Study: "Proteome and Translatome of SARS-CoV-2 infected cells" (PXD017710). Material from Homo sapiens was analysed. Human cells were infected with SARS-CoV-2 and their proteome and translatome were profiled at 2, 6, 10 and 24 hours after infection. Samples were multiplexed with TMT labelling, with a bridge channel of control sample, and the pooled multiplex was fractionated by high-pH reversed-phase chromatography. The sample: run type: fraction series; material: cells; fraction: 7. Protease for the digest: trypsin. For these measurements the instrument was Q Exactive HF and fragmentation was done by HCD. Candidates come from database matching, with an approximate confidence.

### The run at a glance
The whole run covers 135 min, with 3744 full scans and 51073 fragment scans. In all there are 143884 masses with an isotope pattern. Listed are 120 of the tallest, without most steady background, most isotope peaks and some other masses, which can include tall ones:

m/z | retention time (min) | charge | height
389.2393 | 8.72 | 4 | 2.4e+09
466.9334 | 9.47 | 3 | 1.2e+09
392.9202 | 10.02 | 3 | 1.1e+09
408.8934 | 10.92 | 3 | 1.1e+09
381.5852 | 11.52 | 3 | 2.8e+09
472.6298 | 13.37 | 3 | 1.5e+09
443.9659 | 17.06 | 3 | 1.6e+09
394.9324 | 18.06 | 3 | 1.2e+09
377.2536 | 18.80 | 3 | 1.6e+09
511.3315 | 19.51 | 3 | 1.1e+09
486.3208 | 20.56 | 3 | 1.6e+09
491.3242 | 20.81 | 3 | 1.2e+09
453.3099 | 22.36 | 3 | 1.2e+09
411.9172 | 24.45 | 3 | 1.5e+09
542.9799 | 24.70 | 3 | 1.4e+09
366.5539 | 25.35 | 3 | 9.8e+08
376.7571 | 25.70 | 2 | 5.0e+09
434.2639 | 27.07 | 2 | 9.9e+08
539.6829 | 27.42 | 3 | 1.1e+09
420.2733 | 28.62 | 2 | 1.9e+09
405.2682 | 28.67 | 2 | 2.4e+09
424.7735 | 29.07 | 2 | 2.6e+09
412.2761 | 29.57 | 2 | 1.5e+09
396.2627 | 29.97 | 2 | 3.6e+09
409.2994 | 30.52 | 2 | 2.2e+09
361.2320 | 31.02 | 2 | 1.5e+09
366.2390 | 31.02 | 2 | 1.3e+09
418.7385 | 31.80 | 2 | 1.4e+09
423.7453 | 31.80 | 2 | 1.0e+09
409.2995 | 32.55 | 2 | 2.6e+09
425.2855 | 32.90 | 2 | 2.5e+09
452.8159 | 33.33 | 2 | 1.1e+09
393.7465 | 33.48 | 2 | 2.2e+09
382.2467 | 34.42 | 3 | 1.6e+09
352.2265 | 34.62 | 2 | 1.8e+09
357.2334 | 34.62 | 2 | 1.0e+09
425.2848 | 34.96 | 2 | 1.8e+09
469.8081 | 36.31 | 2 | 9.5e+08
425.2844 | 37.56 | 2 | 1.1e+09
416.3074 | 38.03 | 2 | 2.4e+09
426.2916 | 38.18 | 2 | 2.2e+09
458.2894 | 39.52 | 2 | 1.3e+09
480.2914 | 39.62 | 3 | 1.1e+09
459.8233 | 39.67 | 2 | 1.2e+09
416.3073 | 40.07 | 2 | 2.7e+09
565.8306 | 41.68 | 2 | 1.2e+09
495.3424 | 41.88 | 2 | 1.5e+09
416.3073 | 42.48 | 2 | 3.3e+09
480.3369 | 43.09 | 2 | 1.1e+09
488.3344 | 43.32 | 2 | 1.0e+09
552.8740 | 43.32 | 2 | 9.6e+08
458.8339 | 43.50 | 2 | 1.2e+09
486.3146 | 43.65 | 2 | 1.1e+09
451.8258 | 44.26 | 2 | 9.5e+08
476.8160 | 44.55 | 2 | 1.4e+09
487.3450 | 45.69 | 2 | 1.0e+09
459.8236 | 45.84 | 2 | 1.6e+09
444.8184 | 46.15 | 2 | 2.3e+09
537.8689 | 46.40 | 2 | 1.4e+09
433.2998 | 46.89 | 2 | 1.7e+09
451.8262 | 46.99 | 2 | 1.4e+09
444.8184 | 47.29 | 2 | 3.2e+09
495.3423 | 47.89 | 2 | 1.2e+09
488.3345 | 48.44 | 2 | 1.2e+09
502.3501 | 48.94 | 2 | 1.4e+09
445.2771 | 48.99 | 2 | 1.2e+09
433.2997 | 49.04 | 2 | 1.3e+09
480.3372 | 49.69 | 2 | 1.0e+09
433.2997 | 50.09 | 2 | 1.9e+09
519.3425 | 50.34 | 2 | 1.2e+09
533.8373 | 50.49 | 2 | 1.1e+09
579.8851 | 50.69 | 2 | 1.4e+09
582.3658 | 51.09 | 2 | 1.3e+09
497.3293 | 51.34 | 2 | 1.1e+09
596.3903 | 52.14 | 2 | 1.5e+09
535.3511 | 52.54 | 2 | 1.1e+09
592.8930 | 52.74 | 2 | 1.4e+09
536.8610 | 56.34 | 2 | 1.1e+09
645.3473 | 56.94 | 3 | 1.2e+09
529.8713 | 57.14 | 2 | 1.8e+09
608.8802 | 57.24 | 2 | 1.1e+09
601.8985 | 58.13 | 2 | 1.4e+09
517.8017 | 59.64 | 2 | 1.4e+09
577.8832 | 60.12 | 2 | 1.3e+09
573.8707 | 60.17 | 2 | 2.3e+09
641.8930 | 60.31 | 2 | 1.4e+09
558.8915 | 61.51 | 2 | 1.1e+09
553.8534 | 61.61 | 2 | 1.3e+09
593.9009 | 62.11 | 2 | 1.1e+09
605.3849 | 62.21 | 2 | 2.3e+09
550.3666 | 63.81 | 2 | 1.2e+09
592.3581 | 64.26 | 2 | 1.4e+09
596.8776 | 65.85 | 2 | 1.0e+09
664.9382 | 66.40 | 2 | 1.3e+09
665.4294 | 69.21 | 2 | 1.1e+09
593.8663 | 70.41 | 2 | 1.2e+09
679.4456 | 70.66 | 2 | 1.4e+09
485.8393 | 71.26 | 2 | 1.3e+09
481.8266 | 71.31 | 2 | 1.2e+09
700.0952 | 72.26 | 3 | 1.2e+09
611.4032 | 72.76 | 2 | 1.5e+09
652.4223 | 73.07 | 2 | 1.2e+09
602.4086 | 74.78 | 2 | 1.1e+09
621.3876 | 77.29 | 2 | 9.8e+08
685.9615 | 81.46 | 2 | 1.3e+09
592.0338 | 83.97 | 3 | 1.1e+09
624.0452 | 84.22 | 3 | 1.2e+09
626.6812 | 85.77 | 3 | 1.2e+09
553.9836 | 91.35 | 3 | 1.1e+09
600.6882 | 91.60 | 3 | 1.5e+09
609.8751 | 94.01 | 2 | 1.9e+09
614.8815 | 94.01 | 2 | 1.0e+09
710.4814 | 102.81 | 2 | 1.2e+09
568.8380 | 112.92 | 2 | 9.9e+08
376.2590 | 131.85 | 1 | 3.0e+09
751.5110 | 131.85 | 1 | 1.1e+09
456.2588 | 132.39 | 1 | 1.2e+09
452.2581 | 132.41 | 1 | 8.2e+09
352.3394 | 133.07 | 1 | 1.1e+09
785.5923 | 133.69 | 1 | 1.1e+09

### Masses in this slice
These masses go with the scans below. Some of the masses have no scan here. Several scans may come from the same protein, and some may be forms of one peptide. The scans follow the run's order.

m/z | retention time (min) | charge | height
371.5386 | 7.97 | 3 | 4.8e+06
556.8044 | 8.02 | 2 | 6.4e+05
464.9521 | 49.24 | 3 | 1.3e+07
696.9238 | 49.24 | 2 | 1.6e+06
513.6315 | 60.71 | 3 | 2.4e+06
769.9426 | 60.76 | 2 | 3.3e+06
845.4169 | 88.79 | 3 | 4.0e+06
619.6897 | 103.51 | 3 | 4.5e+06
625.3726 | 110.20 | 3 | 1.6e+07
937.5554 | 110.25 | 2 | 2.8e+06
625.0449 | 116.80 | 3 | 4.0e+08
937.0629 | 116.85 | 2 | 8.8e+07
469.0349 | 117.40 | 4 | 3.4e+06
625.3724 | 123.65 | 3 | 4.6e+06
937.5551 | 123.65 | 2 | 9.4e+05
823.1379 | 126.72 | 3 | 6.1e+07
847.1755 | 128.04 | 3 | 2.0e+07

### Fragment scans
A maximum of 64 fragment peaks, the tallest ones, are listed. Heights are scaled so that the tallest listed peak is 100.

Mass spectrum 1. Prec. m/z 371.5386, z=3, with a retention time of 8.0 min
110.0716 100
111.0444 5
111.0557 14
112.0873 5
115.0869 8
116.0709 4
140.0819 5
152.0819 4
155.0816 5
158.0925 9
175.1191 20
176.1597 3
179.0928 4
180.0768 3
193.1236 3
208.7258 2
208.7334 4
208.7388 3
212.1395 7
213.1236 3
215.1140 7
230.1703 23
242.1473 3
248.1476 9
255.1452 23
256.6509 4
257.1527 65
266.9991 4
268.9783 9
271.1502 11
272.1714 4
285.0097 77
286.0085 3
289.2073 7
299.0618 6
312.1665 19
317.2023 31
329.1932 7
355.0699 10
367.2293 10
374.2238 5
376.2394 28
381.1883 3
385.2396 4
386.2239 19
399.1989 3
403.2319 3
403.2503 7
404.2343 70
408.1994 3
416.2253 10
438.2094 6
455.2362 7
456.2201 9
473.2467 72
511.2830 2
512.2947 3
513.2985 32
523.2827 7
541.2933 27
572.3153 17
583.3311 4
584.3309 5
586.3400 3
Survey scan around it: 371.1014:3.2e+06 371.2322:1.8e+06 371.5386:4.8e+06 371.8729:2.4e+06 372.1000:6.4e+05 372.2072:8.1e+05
Proposed peptide: [TMT6plex]-SSHVGSGPR - almost certain
Source protein: U8 snoRNA-decapping enzyme (NUDT16, Q96DE0)
Labelled peaks:
mz,ion
175.1191,y_1 +R
272.1714,y_2 +P
329.1932,y_3 +G
416.2253,y_4 +S
473.2467,y_5 +G
572.3153,y_6 +V
317.2023,b_1 +[TMT6plex]-S
404.2343,b_2 +S
541.2933,b_3 +H
271.1502,b_3++
158.0925,y_1-NH3
255.1452,y_2-NH3
312.1665,y_3-NH3
399.1989,y_4-NH3
455.2362,y_5-H2O
456.2201,y_5-NH3
386.2239,b_2-H2O
523.2827,b_3-H2O
289.2073,a_1
376.2394,a_2
513.2985,a_3
155.0816,internal-GP
381.1883,internal-SHVG
110.0716,imm H
112.0873,imm R-NH3
230.1703,tag ion

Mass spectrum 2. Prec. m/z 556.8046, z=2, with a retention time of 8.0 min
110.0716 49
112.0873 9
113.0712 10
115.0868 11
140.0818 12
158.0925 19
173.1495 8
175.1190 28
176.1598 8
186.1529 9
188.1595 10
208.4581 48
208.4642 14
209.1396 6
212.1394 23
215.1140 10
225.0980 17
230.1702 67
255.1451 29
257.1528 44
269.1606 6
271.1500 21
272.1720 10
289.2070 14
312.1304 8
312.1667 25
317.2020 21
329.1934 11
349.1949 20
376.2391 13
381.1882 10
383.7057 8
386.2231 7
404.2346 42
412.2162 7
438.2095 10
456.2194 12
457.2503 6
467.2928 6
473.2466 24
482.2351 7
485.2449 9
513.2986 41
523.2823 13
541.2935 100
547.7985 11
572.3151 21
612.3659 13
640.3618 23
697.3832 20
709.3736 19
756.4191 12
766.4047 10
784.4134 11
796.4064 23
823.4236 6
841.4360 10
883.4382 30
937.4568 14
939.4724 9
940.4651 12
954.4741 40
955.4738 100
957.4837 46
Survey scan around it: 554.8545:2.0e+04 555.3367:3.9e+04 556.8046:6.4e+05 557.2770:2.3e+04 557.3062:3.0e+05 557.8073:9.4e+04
The same neutral mass as scan 1, at another charge and at about the same time. Recurring here: scan 1's b_1, b_2, b_3, y_1, y_2, y_3, y_5 and y_6.
Proposed peptide: [TMT6plex]-SSHVGSGPR - almost certain
Source protein: U8 snoRNA-decapping enzyme (NUDT16, Q96DE0)
Labelled peaks:
mz,ion
175.1190,y_1 +R
272.1720,y_2 +P
329.1934,y_3 +G
473.2466,y_5 +GS
572.3151,y_6 +V
709.3736,y_7 +H
796.4064,y_8 +S
317.2020,b_1 +[TMT6plex]-S
404.2346,b_2 +S
541.2935,b_3 +H
640.3618,b_4 +V
697.3832,b_5 +G
349.1949,b_5++
784.4134,b_6 +S
841.4360,b_7 +G
158.0925,y_1-NH3
255.1451,y_2-NH3
312.1667,y_3-NH3
456.2194,y_5-NH3
386.2231,b_2-H2O
523.2823,b_3-H2O
766.4047,b_6-H2O
383.7057,b_6-H2O++
823.4236,b_7-H2O
412.2162,b_7-H2O++
289.2070,a_1
376.2391,a_2
513.2986,a_3
612.3659,a_4
756.4191,a_6
547.7985,p-H2O++
225.0980,internal-SH
381.1882,internal-SHVG
110.0716,imm H
112.0873,imm R-NH3
230.1702,tag ion

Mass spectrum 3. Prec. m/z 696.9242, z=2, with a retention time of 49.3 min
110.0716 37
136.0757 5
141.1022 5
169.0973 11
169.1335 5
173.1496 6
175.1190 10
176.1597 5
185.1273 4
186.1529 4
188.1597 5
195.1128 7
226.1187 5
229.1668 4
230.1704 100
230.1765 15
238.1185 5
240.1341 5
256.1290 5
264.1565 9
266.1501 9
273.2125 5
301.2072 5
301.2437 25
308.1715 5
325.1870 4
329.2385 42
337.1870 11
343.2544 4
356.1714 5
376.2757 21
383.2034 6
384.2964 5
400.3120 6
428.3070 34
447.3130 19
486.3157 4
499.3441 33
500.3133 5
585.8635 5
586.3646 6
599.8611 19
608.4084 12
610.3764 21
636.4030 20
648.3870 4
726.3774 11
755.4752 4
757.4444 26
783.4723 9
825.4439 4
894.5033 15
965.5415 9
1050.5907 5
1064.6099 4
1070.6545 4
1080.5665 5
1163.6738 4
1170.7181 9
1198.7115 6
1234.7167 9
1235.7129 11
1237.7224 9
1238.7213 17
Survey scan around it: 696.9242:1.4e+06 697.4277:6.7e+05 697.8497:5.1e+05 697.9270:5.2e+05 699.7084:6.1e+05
Proposed peptide: [TMT6plex]-VVAHFYAK[TMT6plex] - almost certain
Source protein: U8 snoRNA-decapping enzyme (NUDT16, Q96DE0)
Labelled peaks:
mz,ion
376.2757,y_1 +K[TMT6plex]
447.3130,y_2 +A
610.3764,y_3 +Y
757.4444,y_4 +F
894.5033,y_5 +H
965.5415,y_6 +A
1064.6099,y_7 +V
329.2385,b_1 +[TMT6plex]-V
428.3070,b_2 +V
499.3441,b_3 +A
636.4030,b_4 +H
783.4723,b_5 +F
301.2437,a_1
400.3120,a_2
608.4084,a_4
755.4752,a_5
308.1715,internal-VAH
356.1714,internal-AHF
110.0716,imm H
136.0757,imm Y
230.1704,tag ion

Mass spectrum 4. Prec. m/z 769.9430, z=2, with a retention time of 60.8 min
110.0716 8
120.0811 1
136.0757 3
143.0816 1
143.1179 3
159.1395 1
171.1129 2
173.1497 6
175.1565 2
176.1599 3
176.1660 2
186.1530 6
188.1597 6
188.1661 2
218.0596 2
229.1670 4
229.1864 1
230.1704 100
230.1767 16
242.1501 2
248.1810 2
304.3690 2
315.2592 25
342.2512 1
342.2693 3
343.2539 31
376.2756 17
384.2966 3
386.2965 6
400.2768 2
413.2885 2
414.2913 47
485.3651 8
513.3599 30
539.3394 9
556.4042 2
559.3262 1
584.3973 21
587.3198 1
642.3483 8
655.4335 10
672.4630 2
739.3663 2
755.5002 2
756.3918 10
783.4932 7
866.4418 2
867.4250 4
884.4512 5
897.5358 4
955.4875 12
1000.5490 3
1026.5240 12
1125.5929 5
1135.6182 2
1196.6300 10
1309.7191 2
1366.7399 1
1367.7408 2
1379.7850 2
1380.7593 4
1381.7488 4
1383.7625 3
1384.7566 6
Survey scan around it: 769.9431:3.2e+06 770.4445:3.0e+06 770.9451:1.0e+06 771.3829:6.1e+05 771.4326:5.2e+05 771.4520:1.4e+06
Proposed peptide: [TMT6plex]-IAVAAQNCYK[TMT6plex] - almost certain
Source protein: Triosephosphate isomerase (TPI1, P60174)
Labelled peaks:
mz,ion
376.2756,y_1 +K[TMT6plex]
539.3394,y_2 +Y
642.3483,y_3 +C
756.3918,y_4 +N
884.4512,y_5 +Q
955.4875,y_6 +A
1026.5240,y_7 +A
1125.5929,y_8 +V
1196.6300,y_9 +A
343.2539,b_1 +[TMT6plex]-I
414.2913,b_2 +A
513.3599,b_3 +V
584.3973,b_4 +A
655.4335,b_5 +A
783.4932,b_6 +Q
897.5358,b_7 +N
1000.5490,b_8 +C
739.3663,y_4-NH3
867.4250,y_5-NH3
315.2592,a_1
386.2965,a_2
485.3651,a_3
556.4042,a_4
755.5002,a_6
143.0816,internal-AA
143.1179,internal-AV-CO
171.1129,internal-AV
218.0596,internal-NC
242.1501,internal-AVA
136.0757,imm Y
230.1704,tag ion

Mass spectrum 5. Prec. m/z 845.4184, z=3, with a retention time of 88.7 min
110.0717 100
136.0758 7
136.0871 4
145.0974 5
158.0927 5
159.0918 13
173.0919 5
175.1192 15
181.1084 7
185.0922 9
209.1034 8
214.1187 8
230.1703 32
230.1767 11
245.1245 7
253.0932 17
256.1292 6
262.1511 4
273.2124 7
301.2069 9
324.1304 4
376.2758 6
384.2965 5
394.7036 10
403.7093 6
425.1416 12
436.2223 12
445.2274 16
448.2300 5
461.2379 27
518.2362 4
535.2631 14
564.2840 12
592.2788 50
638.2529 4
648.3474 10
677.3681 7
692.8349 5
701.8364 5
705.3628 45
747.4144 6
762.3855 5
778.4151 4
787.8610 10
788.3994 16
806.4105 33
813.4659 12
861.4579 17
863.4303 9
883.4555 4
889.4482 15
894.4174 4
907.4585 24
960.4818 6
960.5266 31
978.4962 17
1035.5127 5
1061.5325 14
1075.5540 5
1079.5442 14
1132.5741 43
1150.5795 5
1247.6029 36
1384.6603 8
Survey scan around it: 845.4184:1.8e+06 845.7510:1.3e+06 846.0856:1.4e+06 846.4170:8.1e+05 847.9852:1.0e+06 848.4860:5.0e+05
Proposed peptide: [TMT6plex]-AC[Carbamidomethyl]MLTTATAHDGDVNVISWSR - almost certain
Source protein: Glutamate-rich WD repeat-containing protein 1 (GRWD1, Q9BQ67)
Labelled peaks:
mz,ion
175.1192,y_1 +R
262.1511,y_2 +S
448.2300,y_3 +W
535.2631,y_4 +S
648.3474,y_5 +I
747.4144,y_6 +V
861.4579,y_7 +N
960.5266,y_8 +V
1075.5540,y_9 +D
1132.5741,y_10 +G
1247.6029,y_11 +D
1384.6603,y_12 +H
692.8349,y_12++
301.2069,b_1 +[TMT6plex]-A
461.2379,b_2 +C[Carbamidomethyl]
592.2788,b_3 +M
705.3628,b_4 +L
806.4105,b_5 +T
907.4585,b_6 +T
978.4962,b_7 +A
1079.5442,b_8 +T
1150.5795,b_9 +A
701.8364,b_11++ +HD
787.8610,b_13++ +GD
894.4174,b_15++ +VN
158.0927,y_1-NH3
245.1245,y_2-NH3
518.2362,y_4-NH3
788.3994,b_5-H2O
889.4482,b_6-H2O
960.4818,b_7-H2O
1061.5325,b_8-H2O
273.2124,a_1
564.2840,a_3
677.3681,a_4
778.4151,a_5
145.0974,internal-TA-CO
173.0919,internal-TA
181.1084,internal-AH-CO
209.1034,internal-AH
214.1187,internal-VN
253.0932,internal-HD
324.1304,internal-AHD
425.1416,internal-HDGD
110.0717,imm H
159.0918,imm W
230.1703,tag ion

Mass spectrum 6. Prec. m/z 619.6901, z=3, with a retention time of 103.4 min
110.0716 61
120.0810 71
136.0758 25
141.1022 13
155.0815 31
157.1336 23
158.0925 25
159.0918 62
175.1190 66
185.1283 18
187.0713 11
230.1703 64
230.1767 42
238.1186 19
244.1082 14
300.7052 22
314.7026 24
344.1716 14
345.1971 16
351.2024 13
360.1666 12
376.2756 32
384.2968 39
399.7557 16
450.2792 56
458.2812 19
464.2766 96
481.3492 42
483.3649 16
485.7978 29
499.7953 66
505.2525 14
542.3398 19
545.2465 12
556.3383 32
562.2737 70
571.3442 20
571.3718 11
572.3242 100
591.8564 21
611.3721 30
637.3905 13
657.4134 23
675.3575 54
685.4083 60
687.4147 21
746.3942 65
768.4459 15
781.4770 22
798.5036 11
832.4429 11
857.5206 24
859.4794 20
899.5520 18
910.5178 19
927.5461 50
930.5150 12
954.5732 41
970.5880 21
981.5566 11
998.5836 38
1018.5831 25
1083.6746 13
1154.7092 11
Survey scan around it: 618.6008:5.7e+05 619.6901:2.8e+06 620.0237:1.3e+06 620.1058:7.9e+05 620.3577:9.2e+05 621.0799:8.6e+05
Proposed peptide: [TMT6plex]-RLELGEALALGSGWR - almost certain
Source protein: U8 snoRNA-decapping enzyme (NUDT16, Q96DE0)
Labelled peaks:
mz,ion
175.1190,y_1 +R
505.2525,y_4 +SGW
562.2737,y_5 +G
675.3575,y_6 +L
746.3942,y_7 +A
859.4794,y_8 +L
930.5150,y_9 +A
314.7026,b_3++ +[TMT6plex]-RLE
798.5036,b_5 +LG
399.7557,b_5++
927.5461,b_6 +E
464.2766,b_6++
998.5836,b_7 +A
499.7953,b_7++
556.3383,b_8++ +L
591.8564,b_9++ +A
158.0925,y_1-NH3
344.1716,y_2-NH3
545.2465,y_5-NH3
481.3492,b_2-H2O
611.3721,b_3-NH3
781.4770,b_5-NH3
910.5178,b_6-NH3
981.5566,b_7-NH3
899.5520,a_6
970.5880,a_7
157.1336,internal-AL-CO
185.1283,internal-AL
187.0713,internal-GE
244.1082,internal-GW
159.0918,imm W
230.1703,tag ion

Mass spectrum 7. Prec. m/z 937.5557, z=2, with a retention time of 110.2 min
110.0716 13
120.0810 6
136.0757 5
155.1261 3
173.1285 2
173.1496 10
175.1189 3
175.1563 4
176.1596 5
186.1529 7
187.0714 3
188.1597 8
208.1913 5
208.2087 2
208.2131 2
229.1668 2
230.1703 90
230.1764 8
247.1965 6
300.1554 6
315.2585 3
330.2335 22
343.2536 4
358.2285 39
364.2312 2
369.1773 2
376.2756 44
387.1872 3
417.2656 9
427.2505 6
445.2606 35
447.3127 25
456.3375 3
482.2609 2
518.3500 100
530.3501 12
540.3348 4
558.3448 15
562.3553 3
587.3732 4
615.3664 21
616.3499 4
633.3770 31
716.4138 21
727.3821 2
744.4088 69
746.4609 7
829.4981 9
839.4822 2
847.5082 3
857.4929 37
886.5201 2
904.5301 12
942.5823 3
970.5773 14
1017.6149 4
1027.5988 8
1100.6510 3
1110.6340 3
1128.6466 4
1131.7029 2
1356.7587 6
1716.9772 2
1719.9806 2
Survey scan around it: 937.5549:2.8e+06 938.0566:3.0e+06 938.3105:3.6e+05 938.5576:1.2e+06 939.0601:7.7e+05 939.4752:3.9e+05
Proposed peptide: [TMT6plex]-QSLGELIGTLN[Deamidated]AAK[TMT6plex] - almost certain
Source protein: Triosephosphate isomerase (TPI1, P60174)
Labelled peaks:
mz,ion
376.2756,y_1 +K[TMT6plex]
447.3127,y_2 +A
518.3500,y_3 +A
633.3770,y_4 +N[Deamidated]
746.4609,y_5 +L
847.5082,y_6 +T
904.5301,y_7 +G
1017.6149,y_8 +I
358.2285,b_1 +[TMT6plex]-Q
445.2606,b_2 +S
558.3448,b_3 +L
615.3664,b_4 +G
744.4088,b_5 +E
857.4929,b_6 +L
970.5773,b_7 +I
1027.5988,b_8 +G
1128.6466,b_9 +T
1356.7587,b_11 +LN[Deamidated]
616.3499,y_4-NH3
829.4981,y_6-H2O
886.5201,y_7-H2O
427.2505,b_2-H2O
540.3348,b_3-H2O
727.3821,b_5-NH3
839.4822,b_6-H2O
1110.6340,b_9-H2O
330.2335,a_1
417.2656,a_2
530.3501,a_3
587.3732,a_4
716.4138,a_5
942.5823,a_7
1100.6510,a_9
187.0714,internal-GE
300.1554,internal-LGE
387.1872,internal-SLGE
230.1703,tag ion

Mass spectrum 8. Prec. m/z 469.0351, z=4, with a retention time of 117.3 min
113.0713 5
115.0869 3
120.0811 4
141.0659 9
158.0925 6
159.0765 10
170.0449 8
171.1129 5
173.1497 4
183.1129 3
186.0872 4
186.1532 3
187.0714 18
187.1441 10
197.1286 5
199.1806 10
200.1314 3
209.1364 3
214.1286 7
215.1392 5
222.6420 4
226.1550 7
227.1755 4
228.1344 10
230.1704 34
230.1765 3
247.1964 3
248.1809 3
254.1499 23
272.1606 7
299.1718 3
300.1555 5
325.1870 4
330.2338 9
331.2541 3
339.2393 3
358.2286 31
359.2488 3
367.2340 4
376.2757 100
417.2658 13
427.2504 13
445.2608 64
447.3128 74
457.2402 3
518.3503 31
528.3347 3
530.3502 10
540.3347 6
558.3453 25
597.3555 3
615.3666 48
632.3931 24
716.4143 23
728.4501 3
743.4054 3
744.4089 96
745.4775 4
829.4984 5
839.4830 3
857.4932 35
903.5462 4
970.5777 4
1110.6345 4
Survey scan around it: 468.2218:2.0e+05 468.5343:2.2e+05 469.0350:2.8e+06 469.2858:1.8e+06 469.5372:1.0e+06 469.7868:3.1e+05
Against scan 7, this peptide measures about 0.99 Da lighter. The peaks in common include that scan's b_3, b_4, b_5, b_6, b_7, y_1, y_2 and y_3. Moved by the same mass: that scan's y_4 to 632.3931, y_5 to 745.4775, y_7 to 903.5462.
Proposed peptide: [TMT6plex]-QSLGELIGTLNAAK[TMT6plex] - almost certain
Source protein: Triosephosphate isomerase (TPI1, P60174)
Labelled peaks:
mz,ion
376.2757,y_1 +K[TMT6plex]
447.3128,y_2 +A
518.3503,y_3 +A
632.3931,y_4 +N
745.4775,y_5 +L
903.5462,y_7 +GT
358.2286,b_1 +[TMT6plex]-Q
445.2608,b_2 +S
558.3453,b_3 +L
615.3666,b_4 +G
744.4089,b_5 +E
857.4932,b_6 +L
970.5777,b_7 +I
359.2488,y_1-NH3
728.4501,y_5-NH3
829.4984,y_6-NH3
427.2504,b_2-H2O
540.3347,b_3-H2O
597.3555,b_4-H2O
839.4830,b_6-H2O
1110.6345,b_9-H2O
330.2338,a_1
417.2658,a_2
530.3502,a_3
716.4143,a_5
141.0659,internal-GT-H2O
158.0925,internal-NA-CO
159.0765,internal-GT
171.1129,internal-LG
186.0872,internal-NA
187.0714,internal-GE
187.1441,internal-TL-CO
197.1286,internal-TL-H2O
199.1806,internal-LI-CO
215.1392,internal-TL
227.1755,internal-LI
228.1344,internal-LN
254.1499,internal-IGT-H2O
272.1606,internal-IGT
299.1718,internal-LNA
300.1555,internal-LGE
230.1704,tag ion

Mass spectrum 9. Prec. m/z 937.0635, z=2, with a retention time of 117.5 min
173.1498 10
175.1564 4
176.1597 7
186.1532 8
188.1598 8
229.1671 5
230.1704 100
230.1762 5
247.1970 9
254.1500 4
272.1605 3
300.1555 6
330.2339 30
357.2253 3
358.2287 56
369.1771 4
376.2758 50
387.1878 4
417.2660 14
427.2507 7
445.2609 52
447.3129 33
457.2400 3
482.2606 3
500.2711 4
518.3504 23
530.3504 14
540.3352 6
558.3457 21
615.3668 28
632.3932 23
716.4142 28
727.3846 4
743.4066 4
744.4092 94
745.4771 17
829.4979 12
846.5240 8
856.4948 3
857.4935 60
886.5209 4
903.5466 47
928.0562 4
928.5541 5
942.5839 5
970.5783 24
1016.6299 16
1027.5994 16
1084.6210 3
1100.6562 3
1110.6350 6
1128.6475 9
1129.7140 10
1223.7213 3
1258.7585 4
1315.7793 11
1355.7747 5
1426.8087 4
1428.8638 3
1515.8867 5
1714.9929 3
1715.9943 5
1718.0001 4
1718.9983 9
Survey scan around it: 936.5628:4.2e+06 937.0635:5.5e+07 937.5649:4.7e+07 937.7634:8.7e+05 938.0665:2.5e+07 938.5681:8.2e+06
Same neutral mass as scan 8, at another charge and at about the same time. Recurring here: that scan's b_6, b_7, y_1, y_2, y_3, y_4, y_5 and y_7.
Proposed peptide: [TMT6plex]-QSLGELIGTLNAAK[TMT6plex] - almost certain
Source protein: Triosephosphate isomerase (TPI1, P60174)
Labelled peaks:
mz,ion
376.2758,y_1 +K[TMT6plex]
447.3129,y_2 +A
518.3504,y_3 +A
632.3932,y_4 +N
745.4771,y_5 +L
846.5240,y_6 +T
903.5466,y_7 +G
1016.6299,y_8 +I
1129.7140,y_9 +L
1258.7585,y_10 +E
1315.7793,y_11 +G
1428.8638,y_12 +L
1515.8867,y_13 +S
358.2287,b_1 +[TMT6plex]-Q
445.2609,b_2 +S
558.3457,b_3 +L
615.3668,b_4 +G
744.4092,b_5 +E
857.4935,b_6 +L
970.5783,b_7 +I
1027.5994,b_8 +G
1128.6475,b_9 +T
1355.7747,b_11 +LN
1426.8087,b_12 +A
829.4979,y_6-NH3
886.5209,y_7-NH3
427.2507,b_2-H2O
540.3352,b_3-H2O
727.3846,b_5-NH3
1110.6350,b_9-H2O
1223.7213,b_10-H2O
330.2339,a_1
417.2660,a_2
530.3504,a_3
716.4142,a_5
942.5839,a_7
1100.6562,a_9
928.0562,p-H2O++
928.5541,p-NH3++
254.1500,internal-IGT-H2O
272.1605,internal-IGT
300.1555,internal-LGE
387.1878,internal-SLGE
230.1704,tag ion

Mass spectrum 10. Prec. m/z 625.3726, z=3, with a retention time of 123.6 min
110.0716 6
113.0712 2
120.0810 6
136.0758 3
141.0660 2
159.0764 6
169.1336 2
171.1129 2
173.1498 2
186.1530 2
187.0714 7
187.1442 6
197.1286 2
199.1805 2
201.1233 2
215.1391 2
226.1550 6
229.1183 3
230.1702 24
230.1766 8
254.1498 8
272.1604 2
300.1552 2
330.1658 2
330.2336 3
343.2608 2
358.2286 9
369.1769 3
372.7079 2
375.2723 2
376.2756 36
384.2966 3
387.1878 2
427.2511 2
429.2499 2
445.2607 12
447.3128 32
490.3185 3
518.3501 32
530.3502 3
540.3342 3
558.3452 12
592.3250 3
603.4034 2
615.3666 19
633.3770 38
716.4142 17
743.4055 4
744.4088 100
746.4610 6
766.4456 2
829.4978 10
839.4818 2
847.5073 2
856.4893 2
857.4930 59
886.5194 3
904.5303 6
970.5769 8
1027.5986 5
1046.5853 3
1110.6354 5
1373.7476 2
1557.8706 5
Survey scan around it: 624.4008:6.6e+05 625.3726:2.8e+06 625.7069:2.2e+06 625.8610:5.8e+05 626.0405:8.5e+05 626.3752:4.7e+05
The same neutral mass as scan 7, in a different charge state, but 13 min later. Shared peaks include scan 7's b_8, y_1, y_2, y_3, y_4, y_5, y_6 and y_7.
Proposed peptide: [TMT6plex]-QSLGELIGTLN[Deamidated]AAK[TMT6plex] - almost certain
Source protein: Triosephosphate isomerase (TPI1, P60174)
Labelled peaks:
mz,ion
376.2756,y_1 +K[TMT6plex]
447.3128,y_2 +A
518.3501,y_3 +A
633.3770,y_4 +N[Deamidated]
746.4610,y_5 +L
847.5073,y_6 +T
904.5303,y_7 +G
358.2286,b_1 +[TMT6plex]-Q
445.2607,b_2 +S
558.3452,b_3 +L
615.3666,b_4 +G
744.4088,b_5 +E
857.4930,b_6 +L
970.5769,b_7 +I
1027.5986,b_8 +G
829.4978,y_6-H2O
886.5194,y_7-H2O
427.2511,b_2-H2O
540.3342,b_3-H2O
839.4818,b_6-H2O
1110.6354,b_9-H2O
330.2336,a_1
530.3502,a_3
716.4142,a_5
141.0660,internal-GT-H2O
159.0764,internal-GT
171.1129,internal-LG
187.0714,internal-GE
187.1442,internal-TL-CO
197.1286,internal-TL-H2O
201.1233,internal-SL
215.1391,internal-TL
229.1183,internal-LN[Deamidated]
254.1498,internal-IGT-H2O
272.1604,internal-IGT
300.1552,internal-LGE
330.1658,internal-TLN[Deamidated]
387.1878,internal-SLGE
230.1702,tag ion

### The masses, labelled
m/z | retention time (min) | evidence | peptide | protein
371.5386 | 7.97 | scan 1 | [TMT6plex]-SSHVGSGPR | NUDT16
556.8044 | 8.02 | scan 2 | [TMT6plex]-SSHVGSGPR | NUDT16
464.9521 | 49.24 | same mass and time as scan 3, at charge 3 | [TMT6plex]-VVAHFYAK[TMT6plex] | NUDT16
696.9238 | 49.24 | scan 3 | [TMT6plex]-VVAHFYAK[TMT6plex] | NUDT16
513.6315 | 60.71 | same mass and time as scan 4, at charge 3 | [TMT6plex]-IAVAAQNCYK[TMT6plex] | TPI1
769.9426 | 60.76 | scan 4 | [TMT6plex]-IAVAAQNCYK[TMT6plex] | TPI1
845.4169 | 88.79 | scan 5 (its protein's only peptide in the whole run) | [TMT6plex]-AC[Carbamidomethyl]MLTTATAHDGDVNVISWSR | GRWD1 (rests on one peptide)
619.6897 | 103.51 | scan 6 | [TMT6plex]-RLELGEALALGSGWR | NUDT16
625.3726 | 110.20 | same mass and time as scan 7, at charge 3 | [TMT6plex]-QSLGELIGTLN[Deamidated]AAK[TMT6plex] | TPI1
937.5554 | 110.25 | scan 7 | [TMT6plex]-QSLGELIGTLN[Deamidated]AAK[TMT6plex] | TPI1
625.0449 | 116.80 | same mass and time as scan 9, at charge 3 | [TMT6plex]-QSLGELIGTLNAAK[TMT6plex] | TPI1
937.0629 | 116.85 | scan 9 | [TMT6plex]-QSLGELIGTLNAAK[TMT6plex] | TPI1
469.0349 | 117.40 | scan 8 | [TMT6plex]-QSLGELIGTLNAAK[TMT6plex] | TPI1
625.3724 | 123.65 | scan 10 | [TMT6plex]-QSLGELIGTLN[Deamidated]AAK[TMT6plex] | TPI1
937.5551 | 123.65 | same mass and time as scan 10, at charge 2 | [TMT6plex]-QSLGELIGTLN[Deamidated]AAK[TMT6plex] | TPI1
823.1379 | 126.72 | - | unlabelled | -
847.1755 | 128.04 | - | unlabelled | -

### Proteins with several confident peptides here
- Scans 1, 2, 3 and 6: 3 peptides of U8 snoRNA-decapping enzyme (NUDT16, Q96DE0). These scans cover residues 6-20 and 97-113 of its 195 residues.
- Scans 4, 7, 8, 9 and 10: 2 peptides of Triosephosphate isomerase (TPI1, P60174). These scans cover residues 20-33 and 60-69 of its 249 residues.